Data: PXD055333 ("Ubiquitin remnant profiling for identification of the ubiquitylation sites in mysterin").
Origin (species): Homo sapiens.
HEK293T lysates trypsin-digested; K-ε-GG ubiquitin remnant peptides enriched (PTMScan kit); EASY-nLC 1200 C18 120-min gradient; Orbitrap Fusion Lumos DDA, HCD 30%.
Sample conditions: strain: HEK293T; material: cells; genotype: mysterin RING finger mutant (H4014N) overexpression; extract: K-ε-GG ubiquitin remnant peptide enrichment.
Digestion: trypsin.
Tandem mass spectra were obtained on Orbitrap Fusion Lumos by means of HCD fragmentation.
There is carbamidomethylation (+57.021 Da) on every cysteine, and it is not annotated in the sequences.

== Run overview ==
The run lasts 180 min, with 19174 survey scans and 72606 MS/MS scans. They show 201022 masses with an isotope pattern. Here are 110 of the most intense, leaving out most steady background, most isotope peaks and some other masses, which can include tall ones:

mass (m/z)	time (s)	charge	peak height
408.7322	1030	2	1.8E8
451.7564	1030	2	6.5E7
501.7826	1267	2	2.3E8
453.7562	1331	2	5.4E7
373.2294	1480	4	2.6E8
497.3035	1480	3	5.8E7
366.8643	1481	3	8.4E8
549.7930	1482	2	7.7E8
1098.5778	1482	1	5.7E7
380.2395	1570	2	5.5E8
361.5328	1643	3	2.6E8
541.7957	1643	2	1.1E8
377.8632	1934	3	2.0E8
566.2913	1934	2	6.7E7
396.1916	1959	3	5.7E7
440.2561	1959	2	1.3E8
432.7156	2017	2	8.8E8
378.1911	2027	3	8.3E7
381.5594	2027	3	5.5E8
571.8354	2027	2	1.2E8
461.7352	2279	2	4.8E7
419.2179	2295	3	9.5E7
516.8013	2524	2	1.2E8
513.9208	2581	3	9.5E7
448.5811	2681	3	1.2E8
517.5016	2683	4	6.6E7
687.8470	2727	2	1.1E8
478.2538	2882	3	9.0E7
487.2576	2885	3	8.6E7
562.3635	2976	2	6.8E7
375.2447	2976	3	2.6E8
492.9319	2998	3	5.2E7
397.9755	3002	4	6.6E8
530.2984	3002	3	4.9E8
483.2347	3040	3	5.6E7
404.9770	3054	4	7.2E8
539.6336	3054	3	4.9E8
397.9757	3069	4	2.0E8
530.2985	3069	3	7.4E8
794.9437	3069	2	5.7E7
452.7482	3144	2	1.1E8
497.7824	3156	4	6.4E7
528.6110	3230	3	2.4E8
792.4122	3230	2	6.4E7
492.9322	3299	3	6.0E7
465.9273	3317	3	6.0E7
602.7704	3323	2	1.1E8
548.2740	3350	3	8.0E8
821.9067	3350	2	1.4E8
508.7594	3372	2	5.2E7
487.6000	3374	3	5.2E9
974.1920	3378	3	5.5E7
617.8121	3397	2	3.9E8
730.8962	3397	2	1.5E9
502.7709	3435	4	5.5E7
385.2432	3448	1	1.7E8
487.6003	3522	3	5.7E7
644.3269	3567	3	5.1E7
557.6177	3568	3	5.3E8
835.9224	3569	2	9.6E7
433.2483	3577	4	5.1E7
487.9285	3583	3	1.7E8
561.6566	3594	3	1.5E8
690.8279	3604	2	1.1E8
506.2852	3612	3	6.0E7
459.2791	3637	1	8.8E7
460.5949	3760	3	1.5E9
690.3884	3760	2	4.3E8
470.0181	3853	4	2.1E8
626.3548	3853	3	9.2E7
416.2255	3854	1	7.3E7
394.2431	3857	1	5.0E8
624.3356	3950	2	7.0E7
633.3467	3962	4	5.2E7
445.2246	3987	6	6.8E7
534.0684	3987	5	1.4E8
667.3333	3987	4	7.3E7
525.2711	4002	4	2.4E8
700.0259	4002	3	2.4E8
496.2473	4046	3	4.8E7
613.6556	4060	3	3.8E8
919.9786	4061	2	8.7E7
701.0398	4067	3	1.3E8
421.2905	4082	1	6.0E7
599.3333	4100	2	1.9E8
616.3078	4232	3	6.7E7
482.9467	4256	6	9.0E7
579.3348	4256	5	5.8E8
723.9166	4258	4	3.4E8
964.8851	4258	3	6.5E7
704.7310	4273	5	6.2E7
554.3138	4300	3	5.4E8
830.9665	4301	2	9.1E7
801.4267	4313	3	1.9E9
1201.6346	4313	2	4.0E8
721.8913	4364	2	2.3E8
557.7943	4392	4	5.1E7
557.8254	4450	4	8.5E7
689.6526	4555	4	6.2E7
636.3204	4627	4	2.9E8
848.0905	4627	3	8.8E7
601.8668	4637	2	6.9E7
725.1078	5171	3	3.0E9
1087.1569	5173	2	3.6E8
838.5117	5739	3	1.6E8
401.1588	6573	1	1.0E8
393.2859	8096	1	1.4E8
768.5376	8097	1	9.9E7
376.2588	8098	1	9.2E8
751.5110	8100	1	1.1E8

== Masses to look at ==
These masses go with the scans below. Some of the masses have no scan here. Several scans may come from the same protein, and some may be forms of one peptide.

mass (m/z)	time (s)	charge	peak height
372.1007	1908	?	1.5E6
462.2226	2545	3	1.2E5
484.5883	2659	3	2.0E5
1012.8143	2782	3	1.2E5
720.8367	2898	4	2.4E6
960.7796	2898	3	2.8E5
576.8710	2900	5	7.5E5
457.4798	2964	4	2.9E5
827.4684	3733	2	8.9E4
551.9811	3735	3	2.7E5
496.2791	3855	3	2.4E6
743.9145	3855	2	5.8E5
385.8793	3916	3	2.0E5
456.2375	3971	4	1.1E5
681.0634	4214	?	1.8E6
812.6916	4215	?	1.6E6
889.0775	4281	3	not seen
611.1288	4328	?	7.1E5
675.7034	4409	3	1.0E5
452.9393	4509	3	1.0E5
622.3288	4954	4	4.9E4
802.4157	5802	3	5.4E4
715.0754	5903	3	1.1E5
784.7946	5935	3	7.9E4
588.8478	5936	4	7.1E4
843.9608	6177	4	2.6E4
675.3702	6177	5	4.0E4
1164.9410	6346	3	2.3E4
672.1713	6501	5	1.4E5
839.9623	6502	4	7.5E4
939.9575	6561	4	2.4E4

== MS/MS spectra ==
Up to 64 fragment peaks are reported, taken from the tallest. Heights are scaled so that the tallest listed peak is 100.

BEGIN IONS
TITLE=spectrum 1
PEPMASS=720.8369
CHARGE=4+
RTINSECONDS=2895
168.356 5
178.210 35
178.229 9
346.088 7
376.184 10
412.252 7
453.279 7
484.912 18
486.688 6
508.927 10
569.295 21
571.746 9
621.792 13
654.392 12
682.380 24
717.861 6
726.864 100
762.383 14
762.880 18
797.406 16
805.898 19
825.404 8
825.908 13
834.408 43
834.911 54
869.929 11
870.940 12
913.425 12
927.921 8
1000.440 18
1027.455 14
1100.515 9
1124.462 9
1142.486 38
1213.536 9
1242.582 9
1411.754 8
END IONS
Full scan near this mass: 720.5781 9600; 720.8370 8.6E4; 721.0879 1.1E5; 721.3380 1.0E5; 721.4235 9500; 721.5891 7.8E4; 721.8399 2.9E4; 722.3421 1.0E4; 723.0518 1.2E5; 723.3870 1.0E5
Annotation: y3 +NDK = 376.184, y9 = 1000.440, y10 +K(gg) = 1242.582, y10++ = 621.792, y12++ +PL = 726.864, y12+++ = 484.912, y13++ +A = 762.383, y14++ +S = 805.898, y15++ +G = 834.408, y16++ +A = 869.929, b5 = 569.295, b6 +L = 682.380, b7 +D = 797.406, b9 +DD = 1027.455, b10 +D = 1142.486, b10++ = 571.746, y12-H2O++ = 717.861, y15-H2O++ = 825.404, internal DDD = 346.088, internal PLK(gg) = 453.279, y13++ iso1 = 762.880, y15-H2O++ iso1 = 825.908, y15++ iso1 = 834.911
ID: KPEDVLDDDDAGSAPLK(gg)SSGQHQNDK (high)

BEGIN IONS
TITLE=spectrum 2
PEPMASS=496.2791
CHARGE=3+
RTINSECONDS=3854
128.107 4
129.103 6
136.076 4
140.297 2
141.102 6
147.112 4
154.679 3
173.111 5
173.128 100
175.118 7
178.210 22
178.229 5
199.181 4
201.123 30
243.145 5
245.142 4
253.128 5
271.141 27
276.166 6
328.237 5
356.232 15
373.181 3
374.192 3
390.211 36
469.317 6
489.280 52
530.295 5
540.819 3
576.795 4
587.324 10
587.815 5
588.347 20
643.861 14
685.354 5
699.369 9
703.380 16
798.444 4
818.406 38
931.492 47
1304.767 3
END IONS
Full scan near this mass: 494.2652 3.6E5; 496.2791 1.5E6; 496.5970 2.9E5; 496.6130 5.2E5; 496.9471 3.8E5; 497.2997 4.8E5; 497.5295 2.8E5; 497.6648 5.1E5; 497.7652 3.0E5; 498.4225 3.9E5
Annotation: y1 +R = 175.118, y2 +T = 276.166, y3 +N = 390.211, y4 +V = 489.280, y4++ = 245.142, y5 +V = 588.347, y6 +D = 703.380, y7 +D = 818.406, y8 +I = 931.492, y9++ +K(gg) = 587.324, y10++ +L = 643.861, b2 +SI = 201.123, y3-NH3 = 373.181, y6-H2O = 685.354, a2 = 173.128, internal LK(gg)-CO = 328.237, internal LK(gg) = 356.232, internal ILK(gg) = 469.317
ID: SILK(gg)IDDVVNTR (high)

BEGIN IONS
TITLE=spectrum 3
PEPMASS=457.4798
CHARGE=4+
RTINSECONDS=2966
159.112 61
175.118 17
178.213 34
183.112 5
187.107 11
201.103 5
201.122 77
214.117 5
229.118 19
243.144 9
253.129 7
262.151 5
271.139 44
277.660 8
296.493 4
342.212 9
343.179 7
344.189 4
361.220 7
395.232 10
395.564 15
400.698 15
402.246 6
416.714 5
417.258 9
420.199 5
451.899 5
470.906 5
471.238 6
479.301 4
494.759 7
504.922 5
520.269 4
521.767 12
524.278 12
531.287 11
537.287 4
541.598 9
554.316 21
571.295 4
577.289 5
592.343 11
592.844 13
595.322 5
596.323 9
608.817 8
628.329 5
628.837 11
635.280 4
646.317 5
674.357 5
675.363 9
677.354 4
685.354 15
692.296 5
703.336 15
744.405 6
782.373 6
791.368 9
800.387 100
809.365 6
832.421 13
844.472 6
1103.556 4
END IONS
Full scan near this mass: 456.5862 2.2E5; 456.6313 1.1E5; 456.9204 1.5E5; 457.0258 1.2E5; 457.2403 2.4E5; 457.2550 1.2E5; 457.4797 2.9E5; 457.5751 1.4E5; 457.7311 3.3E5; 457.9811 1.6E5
Annotation: y1 +R = 175.118, y2 +K(gg) = 417.258, y3 +H = 554.316, y3++ = 277.660, y4 +M = 685.354, y4++ = 343.179, y5 +F = 832.421, y5++ = 416.714, y7++ +GV = 494.759, y8 +D = 1103.556, y9++ +L = 608.817, y10++ +H = 677.354, y10+++ = 451.899, y11+++ +G = 470.906, b2 +SV = 187.107, b8++ = 420.199, y3-NH3 = 537.287, a2 = 159.112, y11+++ iso1 = 471.238
ID: SVETGHLDGVFMHK(gg)R (high)
Probable second peptide in the scan: LYRPGSVAYVSR, charge 3, m/z 456.59; its peaks: y2 = 262.151, y3 = 361.220, y4 = 524.278, y5 = 595.322, b6 = 674.357

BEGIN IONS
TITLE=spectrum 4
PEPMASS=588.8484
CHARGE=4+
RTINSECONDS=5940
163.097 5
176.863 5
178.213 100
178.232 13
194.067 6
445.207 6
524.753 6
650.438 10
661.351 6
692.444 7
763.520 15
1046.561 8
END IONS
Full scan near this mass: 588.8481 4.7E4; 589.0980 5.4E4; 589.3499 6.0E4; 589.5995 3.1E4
Annotation: y9 = 1046.561, b6 = 650.438, b7 +L = 763.520
ID: LRPLGLLVAMK(gg)ESLLLSEQK (low)

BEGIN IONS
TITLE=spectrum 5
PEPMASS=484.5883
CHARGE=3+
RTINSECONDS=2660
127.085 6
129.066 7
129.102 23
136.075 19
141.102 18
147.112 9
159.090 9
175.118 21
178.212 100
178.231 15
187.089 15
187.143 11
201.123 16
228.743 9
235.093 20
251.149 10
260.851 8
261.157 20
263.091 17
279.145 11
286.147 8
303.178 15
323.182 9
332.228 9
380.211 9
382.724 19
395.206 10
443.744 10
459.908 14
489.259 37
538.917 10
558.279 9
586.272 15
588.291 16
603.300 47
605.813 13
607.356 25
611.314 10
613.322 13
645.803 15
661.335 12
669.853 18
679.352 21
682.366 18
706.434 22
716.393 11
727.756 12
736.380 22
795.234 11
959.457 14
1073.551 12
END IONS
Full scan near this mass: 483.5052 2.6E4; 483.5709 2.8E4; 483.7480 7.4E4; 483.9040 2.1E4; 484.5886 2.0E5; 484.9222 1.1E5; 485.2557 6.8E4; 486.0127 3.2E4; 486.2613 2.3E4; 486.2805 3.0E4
Annotation: y1 +R = 175.118, y2 +Q = 303.178, y3 +W = 489.259, y4 +N = 603.300, y5 +L = 716.393, y7 +QD = 959.457, b2 +K(gg)H = 380.211, b5 +IQD = 736.380, y2-NH3 = 286.147, y4-NH3 = 586.272, imm. W = 159.090
ID: K(gg)HIQDLNWQR (high)

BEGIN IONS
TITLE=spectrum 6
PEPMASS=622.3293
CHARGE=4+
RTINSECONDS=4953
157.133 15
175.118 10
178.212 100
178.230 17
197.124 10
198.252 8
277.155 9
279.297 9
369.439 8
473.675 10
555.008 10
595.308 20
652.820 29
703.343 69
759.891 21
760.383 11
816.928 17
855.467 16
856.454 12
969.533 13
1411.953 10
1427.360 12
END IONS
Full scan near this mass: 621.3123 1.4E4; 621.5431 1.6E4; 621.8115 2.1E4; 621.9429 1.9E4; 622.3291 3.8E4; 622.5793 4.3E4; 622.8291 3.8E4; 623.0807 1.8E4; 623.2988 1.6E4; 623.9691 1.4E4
Annotation: y1 +R = 175.118, y10++ = 595.308, y11++ +D = 652.820, y12++ +T = 703.343, y13++ +L = 759.891, b7 = 855.467, a2 = 157.133
ID: ALEK(gg)GIEILTDMSRPVELSDR (fairly high)

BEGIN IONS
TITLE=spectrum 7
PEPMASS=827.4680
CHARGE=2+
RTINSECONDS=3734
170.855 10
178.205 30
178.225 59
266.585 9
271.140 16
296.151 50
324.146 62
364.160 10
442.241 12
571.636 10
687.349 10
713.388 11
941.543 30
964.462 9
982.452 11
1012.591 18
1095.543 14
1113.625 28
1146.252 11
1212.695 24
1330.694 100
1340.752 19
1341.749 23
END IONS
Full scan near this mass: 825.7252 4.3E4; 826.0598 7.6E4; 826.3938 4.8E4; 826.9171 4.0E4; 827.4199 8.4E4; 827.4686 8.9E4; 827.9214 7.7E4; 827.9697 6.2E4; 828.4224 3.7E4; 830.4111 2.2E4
Annotation: y8 = 941.543, y10 +TA = 1113.625, y11 +V = 1212.695, y12 +Q = 1340.752, b3 +AK(gg)Q = 442.241, b6 +VTA = 713.388, y12 iso1 = 1341.749
ID: AK(gg)QVTAPELNSIIR (fairly high)

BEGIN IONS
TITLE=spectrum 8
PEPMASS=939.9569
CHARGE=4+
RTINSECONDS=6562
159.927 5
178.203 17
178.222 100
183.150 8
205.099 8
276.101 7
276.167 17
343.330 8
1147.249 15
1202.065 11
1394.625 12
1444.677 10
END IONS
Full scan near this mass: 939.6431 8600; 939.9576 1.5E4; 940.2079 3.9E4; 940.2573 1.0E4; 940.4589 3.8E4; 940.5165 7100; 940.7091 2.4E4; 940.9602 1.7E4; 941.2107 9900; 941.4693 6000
Annotation: y2 +TR = 276.167, y22++ = 1394.625, b2 +GF = 205.099
ID: GFDPLLNLVLDGTIEYMRDPDDQYK(gg)LTEDTR (low)

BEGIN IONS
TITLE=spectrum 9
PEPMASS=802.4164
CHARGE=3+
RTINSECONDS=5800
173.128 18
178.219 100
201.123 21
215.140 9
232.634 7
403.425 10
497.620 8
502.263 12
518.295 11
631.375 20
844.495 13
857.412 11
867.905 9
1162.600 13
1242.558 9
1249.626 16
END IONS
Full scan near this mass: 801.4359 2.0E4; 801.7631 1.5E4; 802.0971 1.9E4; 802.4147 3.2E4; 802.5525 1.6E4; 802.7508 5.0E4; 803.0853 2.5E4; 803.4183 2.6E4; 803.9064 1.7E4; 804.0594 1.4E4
Annotation: y4 = 518.295, y5 +L = 631.375, y7 +NV = 844.495, y10 +SCA = 1162.600, y11 +S = 1249.626, b2 +SL = 201.123, a2 = 173.128
ID: SLVSDIGK(gg)ELSSCANVLELTR (fairly high)

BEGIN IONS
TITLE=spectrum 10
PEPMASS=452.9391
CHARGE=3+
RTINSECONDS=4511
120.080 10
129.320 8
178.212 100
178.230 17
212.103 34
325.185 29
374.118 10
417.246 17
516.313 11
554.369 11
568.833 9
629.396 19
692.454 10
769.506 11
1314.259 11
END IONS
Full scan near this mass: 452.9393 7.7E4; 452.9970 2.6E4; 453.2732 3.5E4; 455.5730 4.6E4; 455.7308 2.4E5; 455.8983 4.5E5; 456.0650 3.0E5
Annotation: y3 +ELR = 417.246, y4 +V = 516.313, y5 +L = 629.396
ID: QMLLK(gg)LVELR (fairly high)

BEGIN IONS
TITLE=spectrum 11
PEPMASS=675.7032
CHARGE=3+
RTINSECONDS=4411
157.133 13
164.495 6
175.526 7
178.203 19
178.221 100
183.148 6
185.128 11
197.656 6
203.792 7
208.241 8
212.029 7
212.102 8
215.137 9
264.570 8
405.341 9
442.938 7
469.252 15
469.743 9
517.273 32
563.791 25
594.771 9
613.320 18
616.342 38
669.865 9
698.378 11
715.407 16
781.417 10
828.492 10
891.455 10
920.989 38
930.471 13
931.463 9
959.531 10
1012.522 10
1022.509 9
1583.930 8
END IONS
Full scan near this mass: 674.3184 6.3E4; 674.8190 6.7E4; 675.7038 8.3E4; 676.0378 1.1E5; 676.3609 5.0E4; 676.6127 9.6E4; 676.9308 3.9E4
Annotation: y5 = 517.273, y6 +V = 616.342, y7 +V = 715.407, y8 +L = 828.492, y9 +M = 959.531, y11++ +HK(gg) = 669.865, y15++ = 920.989, b2 +IA = 185.128, y7-NH3 = 698.378, a2 = 157.133
ID: IAPELYHK(gg)MLVVGGIDR (fairly high)

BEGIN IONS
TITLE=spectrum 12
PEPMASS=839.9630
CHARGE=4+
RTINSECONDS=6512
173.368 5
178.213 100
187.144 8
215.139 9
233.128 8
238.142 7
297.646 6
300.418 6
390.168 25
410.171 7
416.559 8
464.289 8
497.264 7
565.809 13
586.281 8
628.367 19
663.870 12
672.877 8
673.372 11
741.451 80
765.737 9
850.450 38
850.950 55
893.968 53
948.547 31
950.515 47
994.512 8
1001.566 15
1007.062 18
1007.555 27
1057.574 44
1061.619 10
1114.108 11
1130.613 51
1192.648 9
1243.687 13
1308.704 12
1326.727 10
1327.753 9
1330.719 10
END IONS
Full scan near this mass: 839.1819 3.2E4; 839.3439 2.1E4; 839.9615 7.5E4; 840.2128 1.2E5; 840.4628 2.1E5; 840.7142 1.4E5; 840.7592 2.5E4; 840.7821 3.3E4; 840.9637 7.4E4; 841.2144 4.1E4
Annotation: y4 = 464.289, y8 = 948.547, y9 +L = 1061.619, y10 +M = 1192.648, y14++ = 850.450, y15++ +S = 893.968, y16++ +L = 950.515, y17++ +L = 1007.062, y18++ +T = 1057.574, y19++ +I = 1114.108, y22++ +PYE = 1308.704, b6 = 628.367, b7 +I = 741.451, b9 +PY = 1001.566, b10 +E = 1130.613, b10++ = 565.809, b11 +I = 1243.687, b12++ +T = 672.877, b5-H2O = 497.264, b12-H2O = 1326.727, b12-H2O++ = 663.870, internal IT-CO = 187.144, internal IT = 215.139, internal PYE = 390.168, b12++ iso1 = 673.372, y14++ iso1 = 850.950, y17++ iso1 = 1007.555
ID: KGELSIIPYEITLLSPCLHMLPHLHFGLK (fairly high)

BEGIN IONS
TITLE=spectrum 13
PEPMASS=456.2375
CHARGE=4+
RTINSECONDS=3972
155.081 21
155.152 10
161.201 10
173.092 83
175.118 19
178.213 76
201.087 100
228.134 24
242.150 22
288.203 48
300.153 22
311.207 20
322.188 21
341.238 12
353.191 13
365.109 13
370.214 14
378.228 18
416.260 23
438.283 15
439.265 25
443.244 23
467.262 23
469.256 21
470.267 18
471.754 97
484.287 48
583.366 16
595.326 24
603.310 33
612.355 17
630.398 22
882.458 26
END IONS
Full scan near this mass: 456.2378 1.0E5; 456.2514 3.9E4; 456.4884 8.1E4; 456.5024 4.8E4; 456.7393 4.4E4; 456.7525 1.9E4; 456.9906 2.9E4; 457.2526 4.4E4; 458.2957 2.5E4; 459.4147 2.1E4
Annotation: y1 +R = 175.118, y2 +L = 288.203, y5 +DAE = 603.310, y7++ +PK(gg) = 471.754, b3 +ALH = 322.188, b4 +F = 469.256, y4-H2O = 470.267
ID: ALHFYTFPK(gg)DAELR (fairly high)

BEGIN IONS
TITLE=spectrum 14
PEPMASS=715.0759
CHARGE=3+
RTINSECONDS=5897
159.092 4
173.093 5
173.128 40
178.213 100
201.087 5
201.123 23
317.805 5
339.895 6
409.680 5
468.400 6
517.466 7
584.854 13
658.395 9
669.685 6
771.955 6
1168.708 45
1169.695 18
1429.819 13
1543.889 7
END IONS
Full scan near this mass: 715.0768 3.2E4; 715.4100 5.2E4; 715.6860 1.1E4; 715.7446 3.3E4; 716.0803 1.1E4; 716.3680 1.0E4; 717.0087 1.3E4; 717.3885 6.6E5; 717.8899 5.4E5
Annotation: y9 = 1168.708, y9++ = 584.854, y10++ +F = 658.395, y11 +N = 1429.819, y12++ +L = 771.955, b2 +SL = 201.123, a2 = 173.128, internal AE-CO = 173.093, internal AE = 201.087
ID: SLAETVLNFPLDK(gg)SLLLR (fairly high)

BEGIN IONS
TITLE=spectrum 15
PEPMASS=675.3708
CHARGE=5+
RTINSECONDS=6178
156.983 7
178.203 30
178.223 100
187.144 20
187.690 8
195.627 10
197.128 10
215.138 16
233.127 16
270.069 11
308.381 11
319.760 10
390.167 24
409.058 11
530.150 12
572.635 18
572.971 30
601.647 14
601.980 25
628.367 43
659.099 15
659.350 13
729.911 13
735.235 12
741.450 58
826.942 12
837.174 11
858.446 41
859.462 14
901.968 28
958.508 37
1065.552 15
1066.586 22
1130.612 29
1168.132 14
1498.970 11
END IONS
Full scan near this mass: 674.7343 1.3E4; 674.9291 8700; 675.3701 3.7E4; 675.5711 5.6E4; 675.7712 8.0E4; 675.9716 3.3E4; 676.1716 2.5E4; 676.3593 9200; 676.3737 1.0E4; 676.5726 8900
Compared with scan 12, the neutral mass is about 15.99 Da heavier. The peaks in common include that scan's b6, b7 and b10. Moved by the same mass, divided by the ion's charge: scan 12's y14++ to 858.446, y15++ to 901.968, y16++ to 958.508.
Annotation: y12++ = 729.911, y14++ +PC = 858.446, y14+++ = 572.635, y15++ +S = 901.968, y15+++ = 601.647, y16++ +L = 958.508, b6 = 628.367, b7 +I = 741.450, b10 +PYE = 1130.612, internal PYE = 390.167, y14+++ iso1 = 572.971, y15+++ iso1 = 601.980
ID: KGELSIIPYEITLLSPCLHM(ox)LPHLHFGLK (fairly high)

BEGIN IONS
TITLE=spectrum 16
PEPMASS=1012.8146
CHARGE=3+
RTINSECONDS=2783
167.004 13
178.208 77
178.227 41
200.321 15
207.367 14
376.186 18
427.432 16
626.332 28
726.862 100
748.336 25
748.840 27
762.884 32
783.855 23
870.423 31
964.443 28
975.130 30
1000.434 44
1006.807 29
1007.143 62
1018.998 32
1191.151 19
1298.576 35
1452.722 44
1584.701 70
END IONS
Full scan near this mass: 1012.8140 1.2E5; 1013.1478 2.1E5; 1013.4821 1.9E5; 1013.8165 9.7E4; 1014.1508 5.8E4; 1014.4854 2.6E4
Against scan 1, this peptide measures about 156.10 Da heavier. Shared peaks include scan 1's y3, y9 and y12++. Moved by the same mass: that scan's b10 to 1298.576 (b11 here).
Annotation: y3 +NDK = 376.186, y9 = 1000.434, y12 +PLK(gg) = 1452.722, y12++ = 726.862, b5 = 626.332, b11 = 1298.576, b15 = 1584.701, b18++ +PLK(gg) = 1018.998, b14-H2O++ = 748.336, b14-NH3++ = 748.840, b15-H2O++ = 783.855, precursor-H2O+++ = 1006.807, precursor-NH3+++ = 1007.143
ID: RKPEDVLDDDDAGSAPLK(gg)SSGQHQNDK (low)

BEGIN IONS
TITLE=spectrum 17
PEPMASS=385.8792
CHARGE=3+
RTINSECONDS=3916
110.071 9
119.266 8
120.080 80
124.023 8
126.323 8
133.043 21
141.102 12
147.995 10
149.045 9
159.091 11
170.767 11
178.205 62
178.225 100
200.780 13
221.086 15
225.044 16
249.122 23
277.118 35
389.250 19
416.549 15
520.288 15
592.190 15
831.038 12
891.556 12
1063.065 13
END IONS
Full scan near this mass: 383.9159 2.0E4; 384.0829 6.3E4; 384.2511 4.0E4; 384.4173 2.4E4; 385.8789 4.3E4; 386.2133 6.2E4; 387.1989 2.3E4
Annotation: y2 +K(gg)K = 389.250, y3 +M = 520.288, b2 +FE = 277.118, a2 = 249.122, imm. F = 120.080
ID: FELFVMK(gg)K (medium) or FELFVMKK(gg) (very low)
The fragments leave the site open.

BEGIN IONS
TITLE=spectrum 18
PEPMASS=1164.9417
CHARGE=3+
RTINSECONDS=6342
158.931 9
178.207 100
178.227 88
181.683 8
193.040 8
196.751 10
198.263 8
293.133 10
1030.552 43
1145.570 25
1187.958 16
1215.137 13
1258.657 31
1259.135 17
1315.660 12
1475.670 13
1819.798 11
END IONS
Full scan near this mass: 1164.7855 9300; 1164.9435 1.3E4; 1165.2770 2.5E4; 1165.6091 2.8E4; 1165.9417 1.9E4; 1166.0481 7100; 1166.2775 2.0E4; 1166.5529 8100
Annotation: y10 = 1030.552, y11 +D = 1145.570, y12 +I = 1258.657, y22++ = 1215.137
ID: VVSQYSSLLSPMSVNAVMK(gg)VIDPATATSVDLR (low)

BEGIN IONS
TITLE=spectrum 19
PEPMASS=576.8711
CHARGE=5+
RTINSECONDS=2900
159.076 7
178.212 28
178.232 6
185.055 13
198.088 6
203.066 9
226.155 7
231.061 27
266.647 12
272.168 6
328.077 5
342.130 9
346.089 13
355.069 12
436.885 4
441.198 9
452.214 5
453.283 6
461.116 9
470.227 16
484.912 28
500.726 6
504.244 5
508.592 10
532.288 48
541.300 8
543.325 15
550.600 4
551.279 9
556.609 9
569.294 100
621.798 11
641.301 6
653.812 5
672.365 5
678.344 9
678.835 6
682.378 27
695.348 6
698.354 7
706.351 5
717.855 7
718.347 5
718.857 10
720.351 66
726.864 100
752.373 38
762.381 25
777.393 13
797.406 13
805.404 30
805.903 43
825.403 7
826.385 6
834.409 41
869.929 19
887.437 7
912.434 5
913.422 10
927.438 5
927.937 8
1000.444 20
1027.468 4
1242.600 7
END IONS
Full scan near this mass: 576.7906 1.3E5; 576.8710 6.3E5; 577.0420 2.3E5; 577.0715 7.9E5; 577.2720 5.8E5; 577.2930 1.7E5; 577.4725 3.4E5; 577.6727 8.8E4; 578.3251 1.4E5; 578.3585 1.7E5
Same neutral mass as scan 1, in a different charge state and at about the same time. The peaks in common include that scan's y10, y10++, y12++, y12+++, y13++, y14++, y15++ and y16++.
Annotation: y4 = 504.244, y5 +H = 641.301, y7 +GQ = 826.385, y8 +S = 913.422, y9 +S = 1000.444, y9++ = 500.726, y10 +K(gg) = 1242.600, y10++ = 621.798, y11++ +L = 678.344, y12++ +P = 726.864, y12+++ = 484.912, y13++ +A = 762.381, y13+++ = 508.592, y14++ +S = 805.903, y15++ +G = 834.409, y15+++ = 556.609, y16++ +A = 869.929, y17++ +D = 927.438, b2 +KP = 226.155, b4 +ED = 470.227, b5 +V = 569.294, b6 +L = 682.378, b7 +D = 797.406, b8 +D = 912.434, b9 +D = 1027.468, y12-H2O++ = 717.855, y12-NH3++ = 718.347, y15-H2O++ = 825.403, b4-H2O = 452.214, b5-H2O = 551.279, a5 = 541.300, internal SA = 159.076, internal DD-CO = 203.066, internal DD = 231.061, internal PED = 342.130, internal DDD = 346.089, internal PEDV = 441.198, internal PLK(gg) = 453.283, internal DDDD = 461.116, y17++ iso1 = 927.937
ID: KPEDVLDDDDAGSAPLK(gg)SSGQHQNDK (high)

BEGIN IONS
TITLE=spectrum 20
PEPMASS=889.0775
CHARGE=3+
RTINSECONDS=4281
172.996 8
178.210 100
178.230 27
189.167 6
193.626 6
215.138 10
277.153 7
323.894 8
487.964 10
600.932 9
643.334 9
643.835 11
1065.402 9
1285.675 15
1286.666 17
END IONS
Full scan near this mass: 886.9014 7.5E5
Annotation: y10 = 1285.675, y10++ = 643.334, b9 = 1065.402, a2 = 215.138, y10++ iso1 = 643.835
ID: LEENDDDAYLNSPWADNTALK(gg)R with an M+1 precursor (low)

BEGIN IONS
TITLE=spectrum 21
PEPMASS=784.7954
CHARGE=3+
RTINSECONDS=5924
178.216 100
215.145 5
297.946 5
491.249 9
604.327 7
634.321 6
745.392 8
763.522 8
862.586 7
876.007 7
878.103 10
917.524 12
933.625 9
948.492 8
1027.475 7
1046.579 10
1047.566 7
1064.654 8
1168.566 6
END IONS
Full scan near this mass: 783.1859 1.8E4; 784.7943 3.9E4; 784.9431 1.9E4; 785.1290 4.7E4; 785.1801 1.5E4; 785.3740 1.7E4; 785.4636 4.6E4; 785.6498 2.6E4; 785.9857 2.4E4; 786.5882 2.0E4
Annotation: y4 = 491.249, y5 +L = 604.327, y8 +SLL = 917.524, y9 +E = 1046.579, b7 = 763.522, b8 +V = 862.586, b9 +A = 933.625, b10 +M = 1064.654
ID: LRPLGLLVAMK(gg)ESLLLSEQK (fairly high)

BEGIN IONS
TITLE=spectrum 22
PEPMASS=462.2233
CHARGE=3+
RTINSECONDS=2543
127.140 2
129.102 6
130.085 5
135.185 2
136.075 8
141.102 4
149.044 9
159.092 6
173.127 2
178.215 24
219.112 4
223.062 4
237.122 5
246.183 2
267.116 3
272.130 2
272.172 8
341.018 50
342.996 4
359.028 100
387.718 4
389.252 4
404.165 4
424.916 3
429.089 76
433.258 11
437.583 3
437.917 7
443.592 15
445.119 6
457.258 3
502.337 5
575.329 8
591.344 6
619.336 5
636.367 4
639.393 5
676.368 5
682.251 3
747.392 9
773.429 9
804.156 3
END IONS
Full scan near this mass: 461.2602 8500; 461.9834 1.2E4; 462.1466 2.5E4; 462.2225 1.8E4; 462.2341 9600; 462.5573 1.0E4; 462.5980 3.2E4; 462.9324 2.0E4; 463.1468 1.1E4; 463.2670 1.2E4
Annotation: y4 = 575.329, y5 +T = 676.368, y6 +P = 773.429, imm. Y = 136.075
ID: TTYMDPTGK(gg)TR (fairly high)

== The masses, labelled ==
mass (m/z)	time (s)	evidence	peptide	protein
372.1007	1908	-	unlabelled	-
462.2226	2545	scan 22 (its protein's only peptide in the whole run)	TTYMDPTGK(gg)TR	NUDT5 (rests on one peptide)
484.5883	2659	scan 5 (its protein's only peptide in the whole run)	K(gg)HIQDLNWQR	BCAS2 (rests on one peptide)
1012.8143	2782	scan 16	RKPEDVLDDDDAGSAPLK(gg)SSGQHQNDK (uncertain)	BSG, if the peptide is right
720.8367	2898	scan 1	KPEDVLDDDDAGSAPLK(gg)SSGQHQNDK	BSG
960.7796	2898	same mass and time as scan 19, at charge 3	KPEDVLDDDDAGSAPLK(gg)SSGQHQNDK	BSG
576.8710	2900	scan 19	KPEDVLDDDDAGSAPLK(gg)SSGQHQNDK	BSG
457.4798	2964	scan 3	SVETGHLDGVFMHK(gg)R	MAP4K4 (or a close relative)
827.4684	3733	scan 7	AK(gg)QVTAPELNSIIR	TLE5
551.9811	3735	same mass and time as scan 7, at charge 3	AK(gg)QVTAPELNSIIR	TLE5
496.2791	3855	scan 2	SILK(gg)IDDVVNTR	CCT4
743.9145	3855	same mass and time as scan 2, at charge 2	SILK(gg)IDDVVNTR	CCT4
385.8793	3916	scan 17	FELFVMK(gg)K (site uncertain)	KARS1
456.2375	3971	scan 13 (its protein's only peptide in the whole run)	ALHFYTFPK(gg)DAELR	THAP11 (rests on one peptide)
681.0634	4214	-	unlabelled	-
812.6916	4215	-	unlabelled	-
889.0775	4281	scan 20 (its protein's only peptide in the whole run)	LEENDDDAYLNSPWADNTALK(gg)R with an M+1 precursor (uncertain)	CFAP298, if the peptide is right (rests on one peptide)
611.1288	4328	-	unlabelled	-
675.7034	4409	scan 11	IAPELYHK(gg)MLVVGGIDR	KARS1
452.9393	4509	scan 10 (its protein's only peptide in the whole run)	QMLLK(gg)LVELR	PAIP1 (rests on one peptide)
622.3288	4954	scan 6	ALEK(gg)GIEILTDMSRPVELSDR	CCT4
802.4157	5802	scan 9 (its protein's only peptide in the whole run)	SLVSDIGK(gg)ELSSCANVLELTR	TRUB1 (rests on one peptide)
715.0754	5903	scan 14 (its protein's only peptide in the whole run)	SLAETVLNFPLDK(gg)SLLLR	EXD2 (rests on one peptide)
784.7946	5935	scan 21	LRPLGLLVAMK(gg)ESLLLSEQK	CD320
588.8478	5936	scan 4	LRPLGLLVAMK(gg)ESLLLSEQK (uncertain)	CD320, if the peptide is right
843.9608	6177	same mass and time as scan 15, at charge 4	KGELSIIPYEITLLSPCLHM(ox)LPHLHFGLK	KARS1
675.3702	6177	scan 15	KGELSIIPYEITLLSPCLHM(ox)LPHLHFGLK	KARS1
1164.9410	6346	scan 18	VVSQYSSLLSPMSVNAVMK(gg)VIDPATATSVDLR (uncertain)	CCT4, if the peptide is right
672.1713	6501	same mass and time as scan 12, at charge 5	KGELSIIPYEITLLSPCLHMLPHLHFGLK	KARS1
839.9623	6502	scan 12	KGELSIIPYEITLLSPCLHMLPHLHFGLK	KARS1
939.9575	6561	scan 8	GFDPLLNLVLDGTIEYMRDPDDQYK(gg)LTEDTR (uncertain)	LSM7, if the peptide is right

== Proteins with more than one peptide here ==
- Scans 2 and 6: 2 peptides of T-complex protein 1 subunit delta (CCT4, P50991). These scans cover residues 140-160 and 528-539 of its 539 residues. Scan 18 may belong here too.
- Scans 11, 12, 15 and 17: 3 peptides of Lysine--tRNA ligase (KARS1, Q15046). These scans cover residues 193-221, 298-314 and 486-493 of its 597 residues.